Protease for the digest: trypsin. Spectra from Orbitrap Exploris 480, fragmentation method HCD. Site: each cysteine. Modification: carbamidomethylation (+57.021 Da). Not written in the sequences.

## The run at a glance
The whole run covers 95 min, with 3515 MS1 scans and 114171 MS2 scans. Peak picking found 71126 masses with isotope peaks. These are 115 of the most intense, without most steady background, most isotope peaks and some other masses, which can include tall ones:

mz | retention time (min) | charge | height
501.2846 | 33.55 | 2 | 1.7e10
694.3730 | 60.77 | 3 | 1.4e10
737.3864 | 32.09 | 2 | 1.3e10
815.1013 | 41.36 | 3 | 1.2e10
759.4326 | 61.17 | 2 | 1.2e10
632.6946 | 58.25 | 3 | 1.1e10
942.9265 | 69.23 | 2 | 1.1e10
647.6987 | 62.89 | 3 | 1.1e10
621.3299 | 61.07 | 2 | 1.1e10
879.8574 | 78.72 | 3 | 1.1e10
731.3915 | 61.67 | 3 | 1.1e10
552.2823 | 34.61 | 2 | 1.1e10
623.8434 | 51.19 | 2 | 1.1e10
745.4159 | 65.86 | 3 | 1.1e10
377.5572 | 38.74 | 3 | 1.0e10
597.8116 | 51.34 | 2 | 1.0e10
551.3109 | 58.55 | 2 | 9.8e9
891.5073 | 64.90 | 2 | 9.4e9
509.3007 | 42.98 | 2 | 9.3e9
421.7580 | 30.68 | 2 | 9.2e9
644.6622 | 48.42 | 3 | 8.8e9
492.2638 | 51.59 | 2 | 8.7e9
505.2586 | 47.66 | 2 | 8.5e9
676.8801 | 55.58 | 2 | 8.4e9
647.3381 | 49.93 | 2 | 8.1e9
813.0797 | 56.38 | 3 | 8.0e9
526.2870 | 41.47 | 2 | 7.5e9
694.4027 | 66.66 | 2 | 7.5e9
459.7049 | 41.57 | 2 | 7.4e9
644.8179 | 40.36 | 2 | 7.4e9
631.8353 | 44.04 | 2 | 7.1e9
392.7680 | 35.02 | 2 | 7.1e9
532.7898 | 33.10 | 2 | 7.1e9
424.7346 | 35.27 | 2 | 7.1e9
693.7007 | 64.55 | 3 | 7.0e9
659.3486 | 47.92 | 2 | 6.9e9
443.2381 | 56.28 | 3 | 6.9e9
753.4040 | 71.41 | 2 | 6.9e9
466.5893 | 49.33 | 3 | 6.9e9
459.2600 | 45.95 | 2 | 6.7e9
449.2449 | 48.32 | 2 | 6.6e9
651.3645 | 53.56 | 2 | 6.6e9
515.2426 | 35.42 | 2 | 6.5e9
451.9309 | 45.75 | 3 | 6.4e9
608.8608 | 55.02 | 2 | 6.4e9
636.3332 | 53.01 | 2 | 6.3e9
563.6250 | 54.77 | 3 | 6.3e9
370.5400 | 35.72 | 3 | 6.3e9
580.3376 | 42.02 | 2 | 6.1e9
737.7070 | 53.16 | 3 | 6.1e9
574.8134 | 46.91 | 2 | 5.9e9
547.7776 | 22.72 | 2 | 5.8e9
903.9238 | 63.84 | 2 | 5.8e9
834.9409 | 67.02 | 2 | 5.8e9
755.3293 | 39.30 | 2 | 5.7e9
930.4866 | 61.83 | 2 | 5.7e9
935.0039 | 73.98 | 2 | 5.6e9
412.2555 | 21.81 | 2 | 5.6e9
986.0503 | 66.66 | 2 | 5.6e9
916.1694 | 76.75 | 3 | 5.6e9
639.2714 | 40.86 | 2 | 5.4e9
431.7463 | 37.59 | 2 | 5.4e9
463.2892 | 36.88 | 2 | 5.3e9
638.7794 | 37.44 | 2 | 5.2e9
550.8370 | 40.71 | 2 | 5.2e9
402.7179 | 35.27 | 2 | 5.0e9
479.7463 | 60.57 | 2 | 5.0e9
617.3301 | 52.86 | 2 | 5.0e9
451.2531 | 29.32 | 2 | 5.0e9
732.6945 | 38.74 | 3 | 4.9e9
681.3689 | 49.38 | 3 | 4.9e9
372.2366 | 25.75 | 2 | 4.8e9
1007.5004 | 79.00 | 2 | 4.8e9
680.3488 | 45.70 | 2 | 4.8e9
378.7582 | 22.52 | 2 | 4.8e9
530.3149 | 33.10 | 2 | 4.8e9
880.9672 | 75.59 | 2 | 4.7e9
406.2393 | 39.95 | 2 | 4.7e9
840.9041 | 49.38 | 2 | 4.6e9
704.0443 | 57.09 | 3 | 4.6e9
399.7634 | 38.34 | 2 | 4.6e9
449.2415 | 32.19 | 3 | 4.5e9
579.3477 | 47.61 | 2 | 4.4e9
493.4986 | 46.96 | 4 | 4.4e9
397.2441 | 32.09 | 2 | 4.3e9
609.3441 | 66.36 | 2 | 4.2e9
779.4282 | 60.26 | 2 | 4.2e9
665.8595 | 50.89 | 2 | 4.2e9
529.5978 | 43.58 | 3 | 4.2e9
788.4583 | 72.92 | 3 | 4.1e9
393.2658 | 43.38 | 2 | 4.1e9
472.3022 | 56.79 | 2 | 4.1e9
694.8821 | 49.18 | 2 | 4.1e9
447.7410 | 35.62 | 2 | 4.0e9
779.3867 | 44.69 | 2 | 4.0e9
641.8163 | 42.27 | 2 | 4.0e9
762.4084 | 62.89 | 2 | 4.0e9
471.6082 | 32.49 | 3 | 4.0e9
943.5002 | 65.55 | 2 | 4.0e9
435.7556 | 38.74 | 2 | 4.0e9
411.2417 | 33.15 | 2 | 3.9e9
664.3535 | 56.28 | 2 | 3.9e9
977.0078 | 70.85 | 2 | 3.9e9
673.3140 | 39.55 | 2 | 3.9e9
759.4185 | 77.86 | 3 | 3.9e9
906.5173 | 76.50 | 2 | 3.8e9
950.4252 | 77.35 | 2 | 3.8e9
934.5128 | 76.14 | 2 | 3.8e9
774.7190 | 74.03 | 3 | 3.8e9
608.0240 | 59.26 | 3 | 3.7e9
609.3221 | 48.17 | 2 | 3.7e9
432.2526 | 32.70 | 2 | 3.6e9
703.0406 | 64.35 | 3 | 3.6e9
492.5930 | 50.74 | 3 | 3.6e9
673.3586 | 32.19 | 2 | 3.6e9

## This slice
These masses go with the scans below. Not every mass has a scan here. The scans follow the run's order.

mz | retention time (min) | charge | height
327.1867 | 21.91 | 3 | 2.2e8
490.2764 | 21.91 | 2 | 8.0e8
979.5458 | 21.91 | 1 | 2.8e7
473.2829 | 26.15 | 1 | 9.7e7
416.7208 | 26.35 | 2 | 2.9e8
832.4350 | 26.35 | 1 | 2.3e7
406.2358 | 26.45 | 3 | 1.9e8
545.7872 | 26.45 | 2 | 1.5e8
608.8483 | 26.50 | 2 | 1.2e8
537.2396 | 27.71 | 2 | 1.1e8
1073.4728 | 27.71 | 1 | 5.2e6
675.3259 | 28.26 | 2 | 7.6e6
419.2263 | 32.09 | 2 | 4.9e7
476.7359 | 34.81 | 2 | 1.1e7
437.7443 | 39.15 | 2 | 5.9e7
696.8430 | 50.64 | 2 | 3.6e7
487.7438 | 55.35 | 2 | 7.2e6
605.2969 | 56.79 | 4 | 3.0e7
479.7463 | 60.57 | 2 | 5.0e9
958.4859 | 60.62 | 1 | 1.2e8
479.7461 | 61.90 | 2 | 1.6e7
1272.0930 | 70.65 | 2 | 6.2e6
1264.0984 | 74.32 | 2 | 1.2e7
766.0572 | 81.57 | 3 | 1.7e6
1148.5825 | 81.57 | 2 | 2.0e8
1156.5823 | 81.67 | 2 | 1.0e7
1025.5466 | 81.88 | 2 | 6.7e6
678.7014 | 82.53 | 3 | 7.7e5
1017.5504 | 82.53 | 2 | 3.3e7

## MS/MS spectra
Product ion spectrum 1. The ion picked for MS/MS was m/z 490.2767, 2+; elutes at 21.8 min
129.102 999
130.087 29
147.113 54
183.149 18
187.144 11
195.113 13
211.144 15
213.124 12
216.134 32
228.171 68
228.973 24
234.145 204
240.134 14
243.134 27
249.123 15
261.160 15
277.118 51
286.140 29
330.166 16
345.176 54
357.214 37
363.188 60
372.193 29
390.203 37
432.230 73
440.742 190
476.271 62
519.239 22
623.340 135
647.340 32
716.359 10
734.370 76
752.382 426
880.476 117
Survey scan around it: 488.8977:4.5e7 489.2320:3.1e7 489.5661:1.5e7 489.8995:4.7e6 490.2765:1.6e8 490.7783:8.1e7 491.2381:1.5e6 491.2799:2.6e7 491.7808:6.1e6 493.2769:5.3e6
Best match: VKEFLESK - 99%
Peak assignments: 129.102 y1-H2O, 130.087 y1-NH3, 147.113 y1, 211.144 b2-NH3, 216.134 y2-H2O, 228.171 b2, 234.145 y2, 243.134 internal-LE, 249.123 internal-EF-CO, 261.160 internal-FL, 277.118 internal-EF, 330.166 internal-LES, 345.176 y3-H2O, 357.214 b3, 363.188 y3, 372.193 internal-EFL-H2O, 390.203 internal-EFL, 432.230 y7-NH3(2+), 440.742 y7(2+), 476.271 y4, 623.340 y5, 734.370 y6-H2O, 752.382 y6, 880.476 y7

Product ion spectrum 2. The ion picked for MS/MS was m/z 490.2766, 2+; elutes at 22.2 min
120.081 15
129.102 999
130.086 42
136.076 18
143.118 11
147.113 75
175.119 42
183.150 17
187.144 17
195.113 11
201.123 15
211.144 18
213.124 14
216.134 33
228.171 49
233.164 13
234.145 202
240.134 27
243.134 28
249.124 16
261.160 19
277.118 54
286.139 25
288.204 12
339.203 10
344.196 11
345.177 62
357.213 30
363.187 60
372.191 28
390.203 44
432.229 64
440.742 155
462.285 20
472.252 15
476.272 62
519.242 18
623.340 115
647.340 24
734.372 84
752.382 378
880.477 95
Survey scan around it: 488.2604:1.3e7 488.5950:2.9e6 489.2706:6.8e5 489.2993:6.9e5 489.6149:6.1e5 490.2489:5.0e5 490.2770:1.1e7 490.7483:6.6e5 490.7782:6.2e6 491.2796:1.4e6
Same precursor as scan 1 and at about the same time. Recurring here: that scan's y1, y2, y3, y4, y5, y6, y7 and y7(2+).
Best match: VKEFLESK - 99%
Peak assignments: 120.081 Imm-F, 129.102 y1-H2O, 130.086 y1-NH3, 147.113 y1, 211.144 b2-NH3, 216.134 y2-H2O, 228.171 b2, 233.164 internal-FL-CO, 234.145 y2, 243.134 internal-LE, 249.124 internal-EF-CO, 261.160 internal-FL, 277.118 internal-EF, 339.203 b3-H2O, 345.177 y3-H2O, 357.213 b3, 363.187 y3, 372.191 internal-EFL-H2O, 390.203 internal-EFL, 432.229 y7-NH3(2+), 440.742 y7(2+), 476.272 y4, 519.242 internal-EFLE, 623.340 y5, 734.372 y6-H2O, 752.382 y6, 880.477 y7

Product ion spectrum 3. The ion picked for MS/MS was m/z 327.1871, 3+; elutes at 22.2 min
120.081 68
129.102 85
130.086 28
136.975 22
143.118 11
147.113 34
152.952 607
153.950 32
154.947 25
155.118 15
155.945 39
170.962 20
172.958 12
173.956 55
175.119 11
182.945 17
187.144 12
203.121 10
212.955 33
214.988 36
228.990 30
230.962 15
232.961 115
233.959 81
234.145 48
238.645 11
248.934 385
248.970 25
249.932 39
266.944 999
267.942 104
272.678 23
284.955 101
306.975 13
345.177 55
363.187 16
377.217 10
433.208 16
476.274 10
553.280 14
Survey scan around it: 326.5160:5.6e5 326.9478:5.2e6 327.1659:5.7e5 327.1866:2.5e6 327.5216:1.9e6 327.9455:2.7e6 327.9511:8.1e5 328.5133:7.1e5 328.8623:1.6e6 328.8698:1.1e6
The same neutral mass as scan 1, in a different charge state and at about the same time. The peaks in common include that scan's y1, y2, y3 and y4.
Best match: VKEFLESK - 90%
Peak assignments: 120.081 Imm-F, 129.102 y1-H2O, 130.086 y1-NH3, 147.113 y1, 234.145 y2, 345.177 y3-H2O, 363.187 y3, 476.274 y4

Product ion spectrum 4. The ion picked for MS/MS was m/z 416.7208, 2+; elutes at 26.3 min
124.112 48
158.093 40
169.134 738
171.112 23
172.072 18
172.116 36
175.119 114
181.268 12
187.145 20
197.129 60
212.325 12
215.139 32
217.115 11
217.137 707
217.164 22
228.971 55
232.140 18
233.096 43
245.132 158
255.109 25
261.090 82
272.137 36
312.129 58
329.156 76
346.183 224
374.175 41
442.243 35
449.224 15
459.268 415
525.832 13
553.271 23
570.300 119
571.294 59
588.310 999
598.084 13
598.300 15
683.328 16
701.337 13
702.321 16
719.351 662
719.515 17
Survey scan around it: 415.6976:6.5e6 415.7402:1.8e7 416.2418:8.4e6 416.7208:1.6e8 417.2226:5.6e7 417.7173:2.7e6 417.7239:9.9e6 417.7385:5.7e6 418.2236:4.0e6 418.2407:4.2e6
Best match: IMEIGNR - 99%
Peak assignments: 158.093 y1-NH3, 171.112 internal-IG, 172.072 internal-GN, 175.119 y1, 217.137 a2, 233.096 internal-ME-CO, 245.132 b2, 261.090 internal-ME, 272.137 y2-NH3, 329.156 y3-NH3, 346.183 y3, 374.175 b3, 442.243 y4-NH3, 459.268 y4, 570.300 y5-H2O, 588.310 y5, 701.337 y6-H2O, 702.321 y6-NH3, 719.351 y6

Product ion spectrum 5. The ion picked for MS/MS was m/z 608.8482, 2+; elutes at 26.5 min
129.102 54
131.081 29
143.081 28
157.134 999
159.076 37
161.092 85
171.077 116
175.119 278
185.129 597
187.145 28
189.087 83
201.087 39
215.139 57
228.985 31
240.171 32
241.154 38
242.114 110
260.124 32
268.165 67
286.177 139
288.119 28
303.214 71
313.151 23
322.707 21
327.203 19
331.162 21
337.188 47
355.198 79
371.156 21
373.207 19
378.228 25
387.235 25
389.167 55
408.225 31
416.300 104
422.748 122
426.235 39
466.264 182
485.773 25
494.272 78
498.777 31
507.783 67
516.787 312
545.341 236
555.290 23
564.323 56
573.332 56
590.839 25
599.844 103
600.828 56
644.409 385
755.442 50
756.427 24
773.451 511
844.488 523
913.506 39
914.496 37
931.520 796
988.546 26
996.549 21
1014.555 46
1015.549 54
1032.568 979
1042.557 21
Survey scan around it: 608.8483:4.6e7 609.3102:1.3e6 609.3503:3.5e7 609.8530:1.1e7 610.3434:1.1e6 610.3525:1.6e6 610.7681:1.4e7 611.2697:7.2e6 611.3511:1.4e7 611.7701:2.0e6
Best match: ALTSAEVEIKR - 99%
Peak assignments: 131.081 internal-SA-CO, 157.134 a2, 159.076 internal-SA, 161.092 internal-TS-CO, 171.077 internal-TS-H2O, 175.119 y1, 185.129 b2, 187.145 internal-LT-CO, 189.087 internal-TS, 201.087 internal-AE, 215.139 internal-LT, 242.114 internal-TSA-H2O, 260.124 internal-TSA, 268.165 b3-H2O, 286.177 b3, 288.119 internal-SAE, 303.214 y2, 322.707 y5(2+), 355.198 b4-H2O, 373.207 b4, 378.228 y6-H2O(2+), 389.167 internal-TSAE, 416.300 y3, 422.748 y7(2+), 426.235 b5-H2O, 466.264 y8(2+), 507.783 y9-H2O(2+), 516.787 y9(2+), 545.341 y4, 564.323 y10-H2O(2+), 573.332 y10(2+), 599.844 p-H2O(2+), 644.409 y5, 755.442 y6-H2O, 756.427 y6-NH3, 773.451 y6, 844.488 y7, 913.506 y8-H2O, 931.520 y8, 1014.555 y9-H2O, 1015.549 y9-NH3, 1032.568 y9

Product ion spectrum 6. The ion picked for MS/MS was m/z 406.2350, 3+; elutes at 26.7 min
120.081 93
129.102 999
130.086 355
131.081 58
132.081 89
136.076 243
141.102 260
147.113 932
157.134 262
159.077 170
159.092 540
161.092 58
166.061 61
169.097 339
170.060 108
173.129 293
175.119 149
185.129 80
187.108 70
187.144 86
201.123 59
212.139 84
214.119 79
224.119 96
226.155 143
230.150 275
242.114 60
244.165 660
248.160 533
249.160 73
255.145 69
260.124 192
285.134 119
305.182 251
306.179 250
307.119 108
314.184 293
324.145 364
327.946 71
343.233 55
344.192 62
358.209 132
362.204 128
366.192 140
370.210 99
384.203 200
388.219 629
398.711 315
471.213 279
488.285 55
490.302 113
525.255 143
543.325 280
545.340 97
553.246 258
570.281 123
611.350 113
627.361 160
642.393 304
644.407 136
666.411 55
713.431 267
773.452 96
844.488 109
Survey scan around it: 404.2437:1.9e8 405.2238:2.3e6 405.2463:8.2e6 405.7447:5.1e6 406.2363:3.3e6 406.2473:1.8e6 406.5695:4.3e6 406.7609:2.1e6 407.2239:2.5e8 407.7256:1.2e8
Same neutral mass as scan 5, at another charge and at about the same time. Shared peaks include scan 5's b2, y1, y4, y5, y6 and y7.
Best match: ALTSAEVEIKR - 90%
Peak assignments: 157.134 a2, 175.119 y1, 185.129 b2, 545.340 y4, 644.407 y5, 773.452 y6, 844.488 y7

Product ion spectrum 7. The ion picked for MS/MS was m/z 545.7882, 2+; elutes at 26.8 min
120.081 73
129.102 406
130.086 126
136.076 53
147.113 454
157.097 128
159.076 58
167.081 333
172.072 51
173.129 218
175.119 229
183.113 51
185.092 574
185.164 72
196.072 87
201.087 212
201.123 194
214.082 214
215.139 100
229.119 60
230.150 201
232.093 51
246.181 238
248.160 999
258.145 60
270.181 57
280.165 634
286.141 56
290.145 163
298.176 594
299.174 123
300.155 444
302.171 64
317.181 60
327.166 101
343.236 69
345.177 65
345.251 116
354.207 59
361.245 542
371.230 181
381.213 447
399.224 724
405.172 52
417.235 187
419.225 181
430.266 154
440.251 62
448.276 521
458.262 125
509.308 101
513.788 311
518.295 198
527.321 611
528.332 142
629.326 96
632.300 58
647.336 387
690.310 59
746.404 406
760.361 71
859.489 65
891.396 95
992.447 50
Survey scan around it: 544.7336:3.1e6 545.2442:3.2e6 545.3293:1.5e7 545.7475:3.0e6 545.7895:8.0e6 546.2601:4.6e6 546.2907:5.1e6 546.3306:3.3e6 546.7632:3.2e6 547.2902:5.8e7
Best match: GSSLVEVGNTK - 99%
Peak assignments: 129.102 y1-H2O, 130.086 y1-NH3, 147.113 y1, 214.082 b3-H2O, 230.150 y2-H2O, 232.093 b3, 248.160 y2, 286.141 internal-EVG, 317.181 a4, 327.166 b4-H2O, 345.177 b4, 419.225 y4, 518.295 y5, 629.326 y6-H2O, 647.336 y6, 746.404 y7, 859.489 y8

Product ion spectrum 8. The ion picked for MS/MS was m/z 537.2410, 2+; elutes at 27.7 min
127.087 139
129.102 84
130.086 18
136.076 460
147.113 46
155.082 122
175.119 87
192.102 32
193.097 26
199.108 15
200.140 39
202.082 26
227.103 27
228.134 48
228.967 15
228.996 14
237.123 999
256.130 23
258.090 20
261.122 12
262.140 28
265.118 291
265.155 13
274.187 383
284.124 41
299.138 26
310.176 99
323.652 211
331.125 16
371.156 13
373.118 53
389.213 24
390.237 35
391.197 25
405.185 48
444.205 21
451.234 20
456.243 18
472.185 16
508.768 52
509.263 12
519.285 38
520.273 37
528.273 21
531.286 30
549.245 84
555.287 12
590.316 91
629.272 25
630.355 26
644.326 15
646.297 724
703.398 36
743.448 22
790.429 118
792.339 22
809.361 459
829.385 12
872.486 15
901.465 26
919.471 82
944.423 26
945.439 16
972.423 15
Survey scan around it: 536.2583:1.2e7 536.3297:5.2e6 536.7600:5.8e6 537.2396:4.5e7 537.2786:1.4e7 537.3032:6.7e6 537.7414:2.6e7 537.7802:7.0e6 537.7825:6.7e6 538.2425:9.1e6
Best match: TYYPCDVR - 99%
Peak assignments: 136.076 Imm-Y, 175.119 y1, 237.123 a2, 258.090 internal-PC, 261.122 internal-YP, 265.118 b2, 274.187 y2, 323.652 y5(2+), 373.118 internal-PCD, 389.213 y3, 405.185 y6(2+), 472.185 internal-PCDV, 549.245 y4, 629.272 y5-NH3, 646.297 y5, 792.339 y6-NH3, 809.361 y6, 972.423 y7

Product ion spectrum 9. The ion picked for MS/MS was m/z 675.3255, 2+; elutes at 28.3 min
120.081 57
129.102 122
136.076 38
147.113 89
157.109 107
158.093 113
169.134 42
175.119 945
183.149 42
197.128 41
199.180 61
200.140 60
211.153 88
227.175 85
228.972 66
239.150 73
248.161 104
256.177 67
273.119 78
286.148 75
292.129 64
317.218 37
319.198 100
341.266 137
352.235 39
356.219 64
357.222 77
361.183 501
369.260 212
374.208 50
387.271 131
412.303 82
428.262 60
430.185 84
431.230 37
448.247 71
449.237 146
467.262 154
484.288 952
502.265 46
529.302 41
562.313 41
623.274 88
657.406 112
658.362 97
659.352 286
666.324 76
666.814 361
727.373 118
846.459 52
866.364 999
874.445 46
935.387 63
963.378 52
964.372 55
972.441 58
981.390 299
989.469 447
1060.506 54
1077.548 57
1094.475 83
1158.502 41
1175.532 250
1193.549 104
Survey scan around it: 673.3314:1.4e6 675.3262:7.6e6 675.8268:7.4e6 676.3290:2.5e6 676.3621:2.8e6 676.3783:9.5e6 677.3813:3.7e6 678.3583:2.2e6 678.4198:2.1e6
Best match: RVIN[+0.9840]GGEFDADR - 99%
Peak assignments: 120.081 Imm-F, 157.109 y1-H2O, 158.093 y1-NH3, 175.119 y1, 239.150 b2-NH3, 256.177 b2, 273.119 y2-NH3, 341.266 a3, 352.235 b3-NH3, 361.183 y3, 369.260 b3, 467.262 b4-NH3, 484.288 b4, 623.274 y5, 666.324 p-H2O(2+), 666.814 p-NH3(2+), 727.373 b7, 866.364 y8, 874.445 b8, 963.378 y9-H2O, 964.372 y9-NH3, 972.441 b9-NH3, 981.390 y9, 989.469 b9, 1060.506 b10, 1094.475 y10, 1158.502 b11-NH3, 1175.532 b11, 1193.549 y11

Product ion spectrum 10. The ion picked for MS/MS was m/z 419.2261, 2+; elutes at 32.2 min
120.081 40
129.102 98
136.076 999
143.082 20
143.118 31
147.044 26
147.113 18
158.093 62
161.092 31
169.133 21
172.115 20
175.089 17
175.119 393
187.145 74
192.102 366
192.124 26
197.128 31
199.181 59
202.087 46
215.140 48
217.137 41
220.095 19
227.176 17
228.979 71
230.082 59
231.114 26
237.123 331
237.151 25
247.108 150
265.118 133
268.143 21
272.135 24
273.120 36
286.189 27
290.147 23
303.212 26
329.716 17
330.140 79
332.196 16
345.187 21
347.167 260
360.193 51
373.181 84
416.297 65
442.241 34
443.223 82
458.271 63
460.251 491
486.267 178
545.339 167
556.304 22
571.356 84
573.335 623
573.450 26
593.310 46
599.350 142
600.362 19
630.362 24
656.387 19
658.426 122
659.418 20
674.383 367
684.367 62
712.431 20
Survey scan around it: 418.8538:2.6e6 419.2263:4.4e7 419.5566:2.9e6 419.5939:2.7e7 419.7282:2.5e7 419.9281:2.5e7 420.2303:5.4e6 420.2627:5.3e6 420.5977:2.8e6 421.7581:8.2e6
Best match: YTILGDR - 98%
Peak assignments: 136.076 Imm-Y, 158.093 y1-NH3, 175.119 y1, 187.145 internal-TI-CO, 197.128 internal-TI-H2O, 199.181 internal-IL-CO, 215.140 internal-TI, 227.176 internal-IL, 237.123 a2, 247.108 b2-H2O, 265.118 b2, 272.135 y2-H2O, 273.120 y2-NH3, 290.147 y2, 330.140 y3-NH3, 347.167 y3, 360.193 b3-H2O, 442.241 y4-H2O, 443.223 y4-NH3, 460.251 y4, 556.304 y5-NH3, 573.335 y5, 674.383 y6

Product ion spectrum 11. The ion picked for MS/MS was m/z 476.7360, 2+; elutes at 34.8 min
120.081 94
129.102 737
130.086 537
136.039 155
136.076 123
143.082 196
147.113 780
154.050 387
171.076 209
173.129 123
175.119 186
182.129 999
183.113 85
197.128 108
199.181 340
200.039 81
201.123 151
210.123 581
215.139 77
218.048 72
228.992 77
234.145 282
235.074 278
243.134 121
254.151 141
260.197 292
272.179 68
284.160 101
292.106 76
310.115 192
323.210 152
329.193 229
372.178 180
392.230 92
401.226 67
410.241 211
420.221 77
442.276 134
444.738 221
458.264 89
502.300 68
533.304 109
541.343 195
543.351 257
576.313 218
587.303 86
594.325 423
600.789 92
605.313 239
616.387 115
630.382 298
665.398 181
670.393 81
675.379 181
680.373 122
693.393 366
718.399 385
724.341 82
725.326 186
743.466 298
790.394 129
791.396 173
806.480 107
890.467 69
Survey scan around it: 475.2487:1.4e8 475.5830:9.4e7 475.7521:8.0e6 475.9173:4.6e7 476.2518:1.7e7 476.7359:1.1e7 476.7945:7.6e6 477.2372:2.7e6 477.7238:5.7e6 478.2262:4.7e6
Best match: M[+15.9949]SIEISEK - 55%; or something unlisted - 45%
Peak assignments: 129.102 y1-H2O, 130.086 y1-NH3, 147.113 y1, 171.076 b2-CH4SO, 235.074 b2, 284.160 b3-CH4SO, 444.738 p-CH4SO(2+), 458.264 y4-H2O, 587.303 y5-H2O, 605.313 y5, 718.399 y6

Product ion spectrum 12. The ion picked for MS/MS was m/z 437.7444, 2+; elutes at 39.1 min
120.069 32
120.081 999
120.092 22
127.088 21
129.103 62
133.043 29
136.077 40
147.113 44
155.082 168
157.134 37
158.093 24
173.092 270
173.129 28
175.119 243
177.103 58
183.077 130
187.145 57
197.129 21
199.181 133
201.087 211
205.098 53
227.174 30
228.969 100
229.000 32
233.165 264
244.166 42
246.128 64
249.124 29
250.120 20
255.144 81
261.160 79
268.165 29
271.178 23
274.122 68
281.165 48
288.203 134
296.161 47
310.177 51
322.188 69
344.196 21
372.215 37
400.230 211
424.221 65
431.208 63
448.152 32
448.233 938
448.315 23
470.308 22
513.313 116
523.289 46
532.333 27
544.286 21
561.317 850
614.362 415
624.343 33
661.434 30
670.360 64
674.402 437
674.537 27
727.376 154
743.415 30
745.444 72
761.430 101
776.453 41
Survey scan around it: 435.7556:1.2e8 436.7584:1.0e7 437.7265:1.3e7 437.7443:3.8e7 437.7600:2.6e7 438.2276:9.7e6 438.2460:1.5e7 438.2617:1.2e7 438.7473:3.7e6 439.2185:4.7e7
Best match: EALLCIR - 98%
Peak assignments: 133.043 Imm-C(cam), 158.093 y1-NH3, 173.092 a2, 175.119 y1, 183.077 b2-H2O, 199.181 internal-LL-CO, 201.087 b2, 227.174 internal-LL, 246.128 internal-LC-CO, 271.178 y2-NH3, 274.122 internal-LC, 281.165 y4(2+), 288.203 y2, 296.161 b3-H2O, 431.208 y3-NH3, 448.233 y3, 544.286 y4-NH3, 561.317 y4, 674.402 y5, 745.444 y6
Probable co-eluting peptide: FGFVNYK (2+), giving 147.113 y1, 205.098 b2, 310.177 y2, 424.221 y3, 523.289 y4, 670.360 y5, 727.376 y6

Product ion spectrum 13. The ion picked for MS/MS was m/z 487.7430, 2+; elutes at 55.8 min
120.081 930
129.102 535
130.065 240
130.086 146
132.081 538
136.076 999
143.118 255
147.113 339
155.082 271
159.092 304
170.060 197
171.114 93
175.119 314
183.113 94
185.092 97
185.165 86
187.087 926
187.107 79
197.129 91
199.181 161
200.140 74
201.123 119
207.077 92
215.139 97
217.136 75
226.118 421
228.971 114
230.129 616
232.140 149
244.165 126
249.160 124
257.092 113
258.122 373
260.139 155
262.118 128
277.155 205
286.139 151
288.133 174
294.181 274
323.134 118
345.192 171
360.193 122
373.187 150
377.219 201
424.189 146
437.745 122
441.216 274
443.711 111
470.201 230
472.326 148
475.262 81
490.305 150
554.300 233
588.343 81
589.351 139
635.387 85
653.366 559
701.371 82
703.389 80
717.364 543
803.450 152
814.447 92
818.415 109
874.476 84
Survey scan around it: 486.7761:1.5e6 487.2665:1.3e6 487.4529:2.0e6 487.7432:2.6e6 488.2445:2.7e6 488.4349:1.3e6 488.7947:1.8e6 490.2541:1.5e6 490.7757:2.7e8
Best match: AWYLM[+15.9949]FK - 99%
Peak assignments: 120.081 Imm-F, 129.102 y1-H2O, 130.086 y1-NH3, 136.076 Imm-Y, 147.113 y1, 159.092 Imm-W, 230.129 a2, 258.122 b2, 277.155 y2-NH3, 294.181 y2, 377.219 y3-CH4SO, 424.189 y3-NH3, 441.216 y3, 443.711 y6-NH3(2+), 490.305 y4-CH4SO, 554.300 y4, 653.366 y5-CH4SO, 717.364 y5

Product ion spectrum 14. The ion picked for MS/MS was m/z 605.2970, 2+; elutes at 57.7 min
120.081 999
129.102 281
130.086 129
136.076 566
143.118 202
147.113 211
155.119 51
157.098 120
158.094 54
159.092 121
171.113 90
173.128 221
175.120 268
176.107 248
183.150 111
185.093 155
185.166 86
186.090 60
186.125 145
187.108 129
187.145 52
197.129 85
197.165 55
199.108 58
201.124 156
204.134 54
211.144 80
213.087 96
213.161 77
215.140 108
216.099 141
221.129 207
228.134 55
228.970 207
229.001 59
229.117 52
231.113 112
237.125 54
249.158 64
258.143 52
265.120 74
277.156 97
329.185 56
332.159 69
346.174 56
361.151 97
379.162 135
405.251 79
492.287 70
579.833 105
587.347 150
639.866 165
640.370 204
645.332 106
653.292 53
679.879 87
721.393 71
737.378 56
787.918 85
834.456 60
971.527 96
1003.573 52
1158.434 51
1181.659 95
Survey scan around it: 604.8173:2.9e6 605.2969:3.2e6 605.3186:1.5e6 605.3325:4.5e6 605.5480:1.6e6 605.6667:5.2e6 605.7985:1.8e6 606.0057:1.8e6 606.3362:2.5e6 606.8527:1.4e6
Best match: unassigned

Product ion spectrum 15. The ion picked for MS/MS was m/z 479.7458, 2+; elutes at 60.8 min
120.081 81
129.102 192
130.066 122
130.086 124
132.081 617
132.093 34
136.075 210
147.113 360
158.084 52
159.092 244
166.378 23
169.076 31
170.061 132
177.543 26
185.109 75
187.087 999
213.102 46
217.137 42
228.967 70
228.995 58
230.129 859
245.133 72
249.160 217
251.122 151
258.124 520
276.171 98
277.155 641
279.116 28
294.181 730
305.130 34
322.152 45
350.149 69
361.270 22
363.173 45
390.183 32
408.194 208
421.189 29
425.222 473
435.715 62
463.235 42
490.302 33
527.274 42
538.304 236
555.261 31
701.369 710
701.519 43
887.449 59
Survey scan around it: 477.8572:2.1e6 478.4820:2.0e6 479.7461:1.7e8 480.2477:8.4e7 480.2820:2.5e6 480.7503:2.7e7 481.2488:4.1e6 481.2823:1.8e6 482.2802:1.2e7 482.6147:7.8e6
Compared with scan 13, the neutral mass is about 15.99 Da lighter. Shared peaks include scan 13's b2, y1 and y2. Shifted by that mass: scan 13's y3 to 425.222, y4 to 538.304, y5 to 701.369.
Best match: AWYLMFK - 99%
Peak assignments: 120.081 Imm-F, 129.102 y1-H2O, 130.086 y1-NH3, 136.075 Imm-Y, 147.113 y1, 159.092 Imm-W, 217.137 internal-LM-CO, 230.129 a2, 245.133 internal-LM, 251.122 internal-MF-CO, 258.124 b2, 276.171 y2-H2O, 277.155 y2-NH3, 279.116 internal-MF, 294.181 y2, 322.152 internal-WY-CO, 350.149 internal-WY, 408.194 y3-NH3, 421.189 b3, 425.222 y3, 435.715 y6-NH3(2+), 463.235 internal-WYL, 538.304 y4, 555.261 internal-YLMF, 701.369 y5, 887.449 y6

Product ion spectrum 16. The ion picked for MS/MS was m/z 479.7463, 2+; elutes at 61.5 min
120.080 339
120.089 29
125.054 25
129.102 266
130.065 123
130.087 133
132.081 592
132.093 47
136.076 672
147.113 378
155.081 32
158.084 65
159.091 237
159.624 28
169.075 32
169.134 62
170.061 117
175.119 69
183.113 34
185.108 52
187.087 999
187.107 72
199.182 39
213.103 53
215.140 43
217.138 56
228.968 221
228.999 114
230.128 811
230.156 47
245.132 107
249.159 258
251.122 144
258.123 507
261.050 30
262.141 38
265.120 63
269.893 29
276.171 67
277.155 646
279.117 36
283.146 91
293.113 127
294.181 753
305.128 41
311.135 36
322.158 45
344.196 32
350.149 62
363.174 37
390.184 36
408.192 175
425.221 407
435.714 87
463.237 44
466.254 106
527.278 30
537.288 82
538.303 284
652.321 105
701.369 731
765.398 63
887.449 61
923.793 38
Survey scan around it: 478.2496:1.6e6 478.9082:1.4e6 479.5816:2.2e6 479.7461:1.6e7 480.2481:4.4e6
Same precursor as scan 15. Recurring here: scan 15's b2, y1, y2, y3, y4, y5 and y6.
Best match: AWYLMFK - 99%
Peak assignments: 120.080 Imm-F, 129.102 y1-H2O, 130.087 y1-NH3, 136.076 Imm-Y, 147.113 y1, 159.091 Imm-W, 217.138 internal-LM-CO, 230.128 a2, 245.132 internal-LM, 251.122 internal-MF-CO, 258.123 b2, 276.171 y2-H2O, 277.155 y2-NH3, 279.117 internal-MF, 294.181 y2, 350.149 internal-WY, 408.192 y3-NH3, 425.221 y3, 435.714 y6-NH3(2+), 463.237 internal-WYL, 538.303 y4, 701.369 y5, 887.449 y6

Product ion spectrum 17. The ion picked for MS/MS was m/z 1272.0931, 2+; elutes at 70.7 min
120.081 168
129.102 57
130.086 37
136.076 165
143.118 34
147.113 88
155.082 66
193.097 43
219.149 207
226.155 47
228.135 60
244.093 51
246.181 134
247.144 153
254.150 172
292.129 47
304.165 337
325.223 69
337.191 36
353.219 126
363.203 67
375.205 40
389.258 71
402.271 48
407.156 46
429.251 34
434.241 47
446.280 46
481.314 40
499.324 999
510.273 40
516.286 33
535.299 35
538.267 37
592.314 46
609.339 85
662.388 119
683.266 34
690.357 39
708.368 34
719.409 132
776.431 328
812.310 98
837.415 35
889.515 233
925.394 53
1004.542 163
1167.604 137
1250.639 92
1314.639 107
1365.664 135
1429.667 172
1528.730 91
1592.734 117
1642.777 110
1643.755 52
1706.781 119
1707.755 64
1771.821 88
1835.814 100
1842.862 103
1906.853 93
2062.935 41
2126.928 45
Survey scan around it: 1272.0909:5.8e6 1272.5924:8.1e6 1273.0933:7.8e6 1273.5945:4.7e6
Best match: FVGLGYAENYDM[+15.9949]YDLGGYPGVVK - 99%
Peak assignments: 120.081 Imm-F, 129.102 y1-H2O, 130.086 y1-NH3, 136.076 Imm-Y, 147.113 y1, 155.082 internal-PG, 219.149 a2, 228.135 internal-GLG, 244.093 internal-EN, 246.181 y2, 247.144 b2, 254.150 internal-PGV, 292.129 internal-GYA, 304.165 b3, 353.219 internal-PGVV, 402.271 y4, 407.156 internal-ENY, 499.324 y5, 662.388 y6, 690.357 b7-H2O, 708.368 b7, 719.409 y7, 776.431 y8, 837.415 b8, 889.515 y9, 1004.542 y10, 1167.604 y11, 1250.639 y12-CH4SO, 1314.639 y12, 1365.664 y13-CH4SO, 1429.667 y13, 1528.730 y14-CH4SO, 1592.734 y14, 1642.777 y15-CH4SO, 1706.781 y15, 1771.821 y16-CH4SO, 1835.814 y16, 1842.862 y17-CH4SO, 1906.853 y17, 2062.935 y19-CH4SO, 2126.928 y19

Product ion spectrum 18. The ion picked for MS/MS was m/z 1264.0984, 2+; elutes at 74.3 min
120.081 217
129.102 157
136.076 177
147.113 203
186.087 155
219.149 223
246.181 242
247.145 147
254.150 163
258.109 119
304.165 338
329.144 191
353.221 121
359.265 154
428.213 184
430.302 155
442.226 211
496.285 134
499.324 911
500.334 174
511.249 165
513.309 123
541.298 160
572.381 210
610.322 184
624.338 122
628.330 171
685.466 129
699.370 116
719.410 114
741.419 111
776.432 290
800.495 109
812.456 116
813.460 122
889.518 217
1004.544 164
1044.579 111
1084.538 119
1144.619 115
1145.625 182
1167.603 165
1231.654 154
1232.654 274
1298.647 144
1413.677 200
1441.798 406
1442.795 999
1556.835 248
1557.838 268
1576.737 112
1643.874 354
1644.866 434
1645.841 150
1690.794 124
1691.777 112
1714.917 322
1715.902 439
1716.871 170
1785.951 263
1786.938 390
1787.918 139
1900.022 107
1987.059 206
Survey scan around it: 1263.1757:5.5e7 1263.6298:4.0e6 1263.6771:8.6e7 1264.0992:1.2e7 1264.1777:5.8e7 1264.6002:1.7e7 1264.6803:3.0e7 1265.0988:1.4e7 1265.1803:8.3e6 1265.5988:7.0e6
Against scan 17, this peptide measures about 15.99 Da lighter. The peaks in common include scan 17's y1, y2, y5, y7, y8, y9, y10 and y11. Moved by the same mass: scan 17's y12 to 1298.647, y13 to 1413.677, y14 to 1576.737, y15 to 1690.794.
Best match: FVGLGYAENYDMYDLGGYPGVVK - 99%
Peak assignments: 120.081 Imm-F, 129.102 y1-H2O, 136.076 Imm-Y, 147.113 y1, 219.149 a2, 246.181 y2, 247.145 b2, 254.150 internal-PGV, 304.165 b3, 353.221 internal-PGVV, 499.324 y5, 719.410 y7, 776.432 y8, 889.518 y9, 1004.544 y10, 1167.603 y11, 1298.647 y12, 1413.677 y13, 1576.737 y14, 1690.794 y15
Probable co-eluting peptide: LAGAEVSLAASNPLSTQDDIAAALVK (2+), giving 359.265 y3, 430.302 y4, 541.298 b6, 572.381 y6, 628.330 b7, 685.466 y7, 741.419 b8, 812.456 b9, 1144.619 y11, 1231.654 y12, 1441.798 y14

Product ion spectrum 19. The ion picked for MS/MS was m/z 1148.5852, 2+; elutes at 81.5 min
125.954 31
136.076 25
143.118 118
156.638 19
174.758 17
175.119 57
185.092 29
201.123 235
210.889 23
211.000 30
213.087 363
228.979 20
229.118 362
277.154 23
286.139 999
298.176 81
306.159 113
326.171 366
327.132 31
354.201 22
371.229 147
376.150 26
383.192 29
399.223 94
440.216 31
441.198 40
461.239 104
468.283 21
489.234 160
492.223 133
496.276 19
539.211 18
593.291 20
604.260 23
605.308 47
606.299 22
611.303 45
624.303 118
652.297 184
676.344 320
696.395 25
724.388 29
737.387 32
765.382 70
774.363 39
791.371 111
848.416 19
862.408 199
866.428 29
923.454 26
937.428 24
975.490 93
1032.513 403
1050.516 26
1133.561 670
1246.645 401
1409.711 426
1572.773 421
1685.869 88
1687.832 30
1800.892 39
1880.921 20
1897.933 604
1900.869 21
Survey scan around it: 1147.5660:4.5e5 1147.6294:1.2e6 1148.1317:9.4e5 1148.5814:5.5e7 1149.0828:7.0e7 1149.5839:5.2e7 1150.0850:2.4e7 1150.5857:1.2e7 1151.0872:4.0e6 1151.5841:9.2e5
Best match: DLGIPDIYYITGLADALGEMR - 99%
Peak assignments: 136.076 Imm-Y, 175.119 y1, 185.092 internal-PD-CO, 201.123 a2, 213.087 internal-PD, 229.118 b2, 277.154 internal-IY, 286.139 b3, 306.159 y2, 326.171 internal-IPD, 327.132 internal-YY, 371.229 a4, 383.192 internal-GIPD, 399.223 b4, 440.216 internal-IYY, 468.283 a5, 489.234 internal-PDIY, 492.223 y4, 496.276 b5, 593.291 b6-H2O, 605.308 y5, 611.303 b6, 652.297 internal-PDIYY, 676.344 y6, 696.395 a7, 724.388 b7, 765.382 internal-PDIYYI, 791.371 y7, 862.408 y8, 975.490 y9, 1032.513 y10, 1050.516 b9, 1133.561 y11, 1246.645 y12, 1409.711 y13, 1572.773 y14, 1685.869 y15, 1800.892 y16, 1880.921 y17-NH3, 1897.933 y17

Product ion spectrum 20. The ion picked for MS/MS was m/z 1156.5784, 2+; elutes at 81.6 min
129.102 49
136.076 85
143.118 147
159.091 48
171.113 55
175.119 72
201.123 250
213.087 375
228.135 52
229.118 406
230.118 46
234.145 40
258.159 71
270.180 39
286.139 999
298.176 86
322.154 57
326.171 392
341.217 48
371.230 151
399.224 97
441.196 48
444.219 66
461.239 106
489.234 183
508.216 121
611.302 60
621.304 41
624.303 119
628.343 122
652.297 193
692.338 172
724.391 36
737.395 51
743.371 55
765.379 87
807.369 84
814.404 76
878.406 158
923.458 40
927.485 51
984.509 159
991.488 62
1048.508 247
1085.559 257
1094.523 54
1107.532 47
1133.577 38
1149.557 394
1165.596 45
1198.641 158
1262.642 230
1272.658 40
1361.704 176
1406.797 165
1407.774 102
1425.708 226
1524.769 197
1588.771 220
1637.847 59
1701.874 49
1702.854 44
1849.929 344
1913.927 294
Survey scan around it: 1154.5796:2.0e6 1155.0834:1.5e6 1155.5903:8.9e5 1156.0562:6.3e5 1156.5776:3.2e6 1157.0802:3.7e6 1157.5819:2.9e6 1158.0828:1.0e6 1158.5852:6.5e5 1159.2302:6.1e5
Compared with scan 19, the neutral mass is about 15.99 Da heavier. Shared peaks include that scan's b2, b3, b4, b6, b7 and y1. Shifted by that mass: scan 19's y2 to 322.154, y4 to 508.216, y5 to 621.304, y6 to 692.338, y7 to 807.369.
Best match: DLGIPDIYYITGLADALGEM[+15.9949]R - 99%
Peak assignments: 136.076 Imm-Y, 143.118 internal-LG-CO, 171.113 internal-LG, 175.119 y1, 201.123 a2, 213.087 internal-PD, 229.118 b2, 286.139 b3, 322.154 y2, 326.171 internal-IPD, 371.230 a4, 399.224 b4, 444.219 y4-CH4SO, 489.234 internal-PDIY, 508.216 y4, 611.302 b6, 621.304 y5, 628.343 y6-CH4SO, 652.297 internal-PDIYY, 692.338 y6, 724.391 b7, 743.371 y7-CH4SO, 765.379 internal-PDIYYI, 807.369 y7, 814.404 y8-CH4SO, 878.406 y8, 927.485 y9-CH4SO, 984.509 y10-CH4SO, 991.488 y9, 1048.508 y10, 1085.559 y11-CH4SO, 1149.557 y11, 1198.641 y12-CH4SO, 1262.642 y12, 1361.704 y13-CH4SO, 1425.708 y13, 1524.769 y14-CH4SO, 1588.771 y14, 1637.847 y15-CH4SO, 1849.929 y17-CH4SO, 1913.927 y17

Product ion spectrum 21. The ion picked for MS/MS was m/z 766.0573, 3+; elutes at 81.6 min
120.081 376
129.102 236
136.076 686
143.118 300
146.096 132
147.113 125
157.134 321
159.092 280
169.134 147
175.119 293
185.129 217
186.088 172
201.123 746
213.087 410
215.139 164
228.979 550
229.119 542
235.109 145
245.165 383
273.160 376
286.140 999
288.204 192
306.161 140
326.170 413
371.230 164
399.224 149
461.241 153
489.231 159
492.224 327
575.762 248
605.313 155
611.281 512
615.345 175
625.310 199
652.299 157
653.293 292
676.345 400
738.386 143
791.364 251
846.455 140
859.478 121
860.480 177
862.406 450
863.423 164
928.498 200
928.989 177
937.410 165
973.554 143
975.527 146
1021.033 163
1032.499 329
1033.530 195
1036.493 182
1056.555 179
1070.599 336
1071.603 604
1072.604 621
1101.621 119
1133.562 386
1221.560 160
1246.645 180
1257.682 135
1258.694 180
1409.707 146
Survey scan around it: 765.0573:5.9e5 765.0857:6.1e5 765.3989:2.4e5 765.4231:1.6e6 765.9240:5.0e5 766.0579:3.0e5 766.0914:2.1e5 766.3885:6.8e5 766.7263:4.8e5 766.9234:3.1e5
The same neutral mass as scan 19, in a different charge state and at about the same time. Recurring here: scan 19's y4, y5, y6, y7, y8, y11, y12 and y13.
Best match: DLGIPDIYYITGLADALGEMR - 99%
Peak assignments: 136.076 Imm-Y, 175.119 y1, 201.123 a2, 229.119 b2, 286.140 b3, 306.161 y2, 326.170 internal-IPD, 371.230 a4, 399.224 b4, 489.231 internal-PDIY, 492.224 y4, 605.313 y5, 652.299 internal-PDIYY, 676.345 y6, 791.364 y7, 862.406 y8, 1133.562 y11, 1246.645 y12, 1409.707 y13

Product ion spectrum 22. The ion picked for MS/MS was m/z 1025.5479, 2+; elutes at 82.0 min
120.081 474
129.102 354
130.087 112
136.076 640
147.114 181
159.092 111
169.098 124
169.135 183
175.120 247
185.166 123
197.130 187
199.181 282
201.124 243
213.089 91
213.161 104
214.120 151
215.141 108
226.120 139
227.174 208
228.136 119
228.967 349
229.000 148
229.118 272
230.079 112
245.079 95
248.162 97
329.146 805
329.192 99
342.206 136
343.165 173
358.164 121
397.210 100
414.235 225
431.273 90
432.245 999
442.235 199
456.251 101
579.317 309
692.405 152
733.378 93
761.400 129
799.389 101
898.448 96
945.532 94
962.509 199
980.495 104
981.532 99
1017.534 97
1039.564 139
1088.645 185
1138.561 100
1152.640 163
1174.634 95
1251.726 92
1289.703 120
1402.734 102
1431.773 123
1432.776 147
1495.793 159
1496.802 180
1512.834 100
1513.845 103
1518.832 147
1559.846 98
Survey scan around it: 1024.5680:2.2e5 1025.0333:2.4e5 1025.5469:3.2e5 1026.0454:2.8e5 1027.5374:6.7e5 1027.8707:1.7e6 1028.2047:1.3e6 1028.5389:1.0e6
Best match: VNDLLDEVIM[+15.9949]TVLFPSTK - 90%
Peak assignments: 120.081 Imm-F, 129.102 y1-H2O, 130.087 y1-NH3, 147.114 y1, 214.120 b2, 248.162 y2, 329.146 b3, 342.206 internal-DLL, 343.165 internal-NDL, 358.164 internal-LDE, 414.235 y4-H2O, 432.245 y4, 442.235 b4, 456.251 internal-NDLL, 579.317 y5, 692.405 y6, 799.389 b7, 898.448 b8, 1039.564 y9, 1088.645 y10-CH4SO, 1152.640 y10, 1251.726 y11, 1495.793 y13, 1496.802 y13+i

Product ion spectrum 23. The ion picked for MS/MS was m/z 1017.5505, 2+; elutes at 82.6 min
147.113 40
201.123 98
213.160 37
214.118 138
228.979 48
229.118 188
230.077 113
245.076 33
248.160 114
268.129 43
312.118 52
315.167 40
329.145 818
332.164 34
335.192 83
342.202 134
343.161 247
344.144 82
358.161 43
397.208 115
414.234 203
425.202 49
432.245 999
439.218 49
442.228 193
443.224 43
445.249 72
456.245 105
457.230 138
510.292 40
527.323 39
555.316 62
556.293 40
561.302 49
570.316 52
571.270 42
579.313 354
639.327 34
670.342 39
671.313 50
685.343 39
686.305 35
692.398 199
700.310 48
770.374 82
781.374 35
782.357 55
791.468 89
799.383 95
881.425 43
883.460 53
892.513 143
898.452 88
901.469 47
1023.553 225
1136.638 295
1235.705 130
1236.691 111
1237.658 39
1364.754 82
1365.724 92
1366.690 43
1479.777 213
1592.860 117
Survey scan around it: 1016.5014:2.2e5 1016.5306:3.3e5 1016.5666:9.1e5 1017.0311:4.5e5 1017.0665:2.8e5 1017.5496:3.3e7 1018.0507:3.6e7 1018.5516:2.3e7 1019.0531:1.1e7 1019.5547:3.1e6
Relative to scan 22, the neutral mass is about 15.99 Da lighter. The peaks in common include that scan's b4, b7, b8, y1, y2, y4, y5 and y6. Shifted by that mass: that scan's y9 to 1023.553, y10 to 1136.638, y11 to 1235.705, y13 to 1479.777.
Best match: VNDLLDEVIMTVLFPSTK - 90%
Peak assignments: 147.113 y1, 201.123 internal-TV, 213.160 internal-VI, 214.118 b2, 229.118 internal-DL, 230.077 internal-ND, 245.076 internal-DE, 248.160 y2, 312.118 b3-NH3, 329.145 b3, 332.164 internal-MTV, 335.192 y3, 342.202 internal-DLL, 343.161 internal-NDL, 344.144 internal-DEV, 358.161 internal-LDE, 414.234 y4-H2O, 425.202 b4-NH3, 432.245 y4, 442.228 b4, 445.249 internal-VIMT, 456.245 internal-NDLL, 457.230 internal-DLLD, 555.316 b5, 561.302 y5-H2O, 579.313 y5, 670.342 b6, 692.398 y6, 781.374 b7-H2O, 782.357 b7-NH3, 791.468 y7, 799.383 b7, 881.425 b8-NH3, 892.513 y8, 898.452 b8, 1023.553 y9, 1136.638 y10, 1235.705 y11, 1364.754 y12, 1479.777 y13, 1592.860 y14

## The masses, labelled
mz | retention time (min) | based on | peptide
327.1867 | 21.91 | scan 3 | VKEFLESK
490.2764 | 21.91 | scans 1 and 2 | VKEFLESK
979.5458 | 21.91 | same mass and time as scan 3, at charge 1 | VKEFLESK
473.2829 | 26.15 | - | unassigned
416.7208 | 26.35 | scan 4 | IMEIGNR
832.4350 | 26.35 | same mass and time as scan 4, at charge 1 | IMEIGNR
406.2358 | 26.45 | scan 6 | ALTSAEVEIKR
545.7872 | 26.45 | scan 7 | GSSLVEVGNTK
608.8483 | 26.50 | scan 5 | ALTSAEVEIKR
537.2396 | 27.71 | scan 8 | TYYPCDVR
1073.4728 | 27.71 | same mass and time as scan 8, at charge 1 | TYYPCDVR
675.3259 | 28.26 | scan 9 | RVIN[+0.9840]GGEFDADR
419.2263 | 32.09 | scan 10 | YTILGDR
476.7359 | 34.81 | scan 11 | M[+15.9949]SIEISEK (uncertain)
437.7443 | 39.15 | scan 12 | EALLCIR
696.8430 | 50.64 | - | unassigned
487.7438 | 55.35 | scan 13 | AWYLM[+15.9949]FK
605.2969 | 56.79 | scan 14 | unassigned
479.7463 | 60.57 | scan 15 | AWYLMFK
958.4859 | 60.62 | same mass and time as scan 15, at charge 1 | AWYLMFK
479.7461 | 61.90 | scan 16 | AWYLMFK
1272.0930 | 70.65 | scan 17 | FVGLGYAENYDM[+15.9949]YDLGGYPGVVK
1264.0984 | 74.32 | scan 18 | FVGLGYAENYDMYDLGGYPGVVK
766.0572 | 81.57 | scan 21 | DLGIPDIYYITGLADALGEMR
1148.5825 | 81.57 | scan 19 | DLGIPDIYYITGLADALGEMR
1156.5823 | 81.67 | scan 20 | DLGIPDIYYITGLADALGEM[+15.9949]R
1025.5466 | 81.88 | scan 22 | VNDLLDEVIM[+15.9949]TVLFPSTK
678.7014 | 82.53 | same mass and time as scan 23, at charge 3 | VNDLLDEVIMTVLFPSTK
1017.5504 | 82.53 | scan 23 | VNDLLDEVIMTVLFPSTK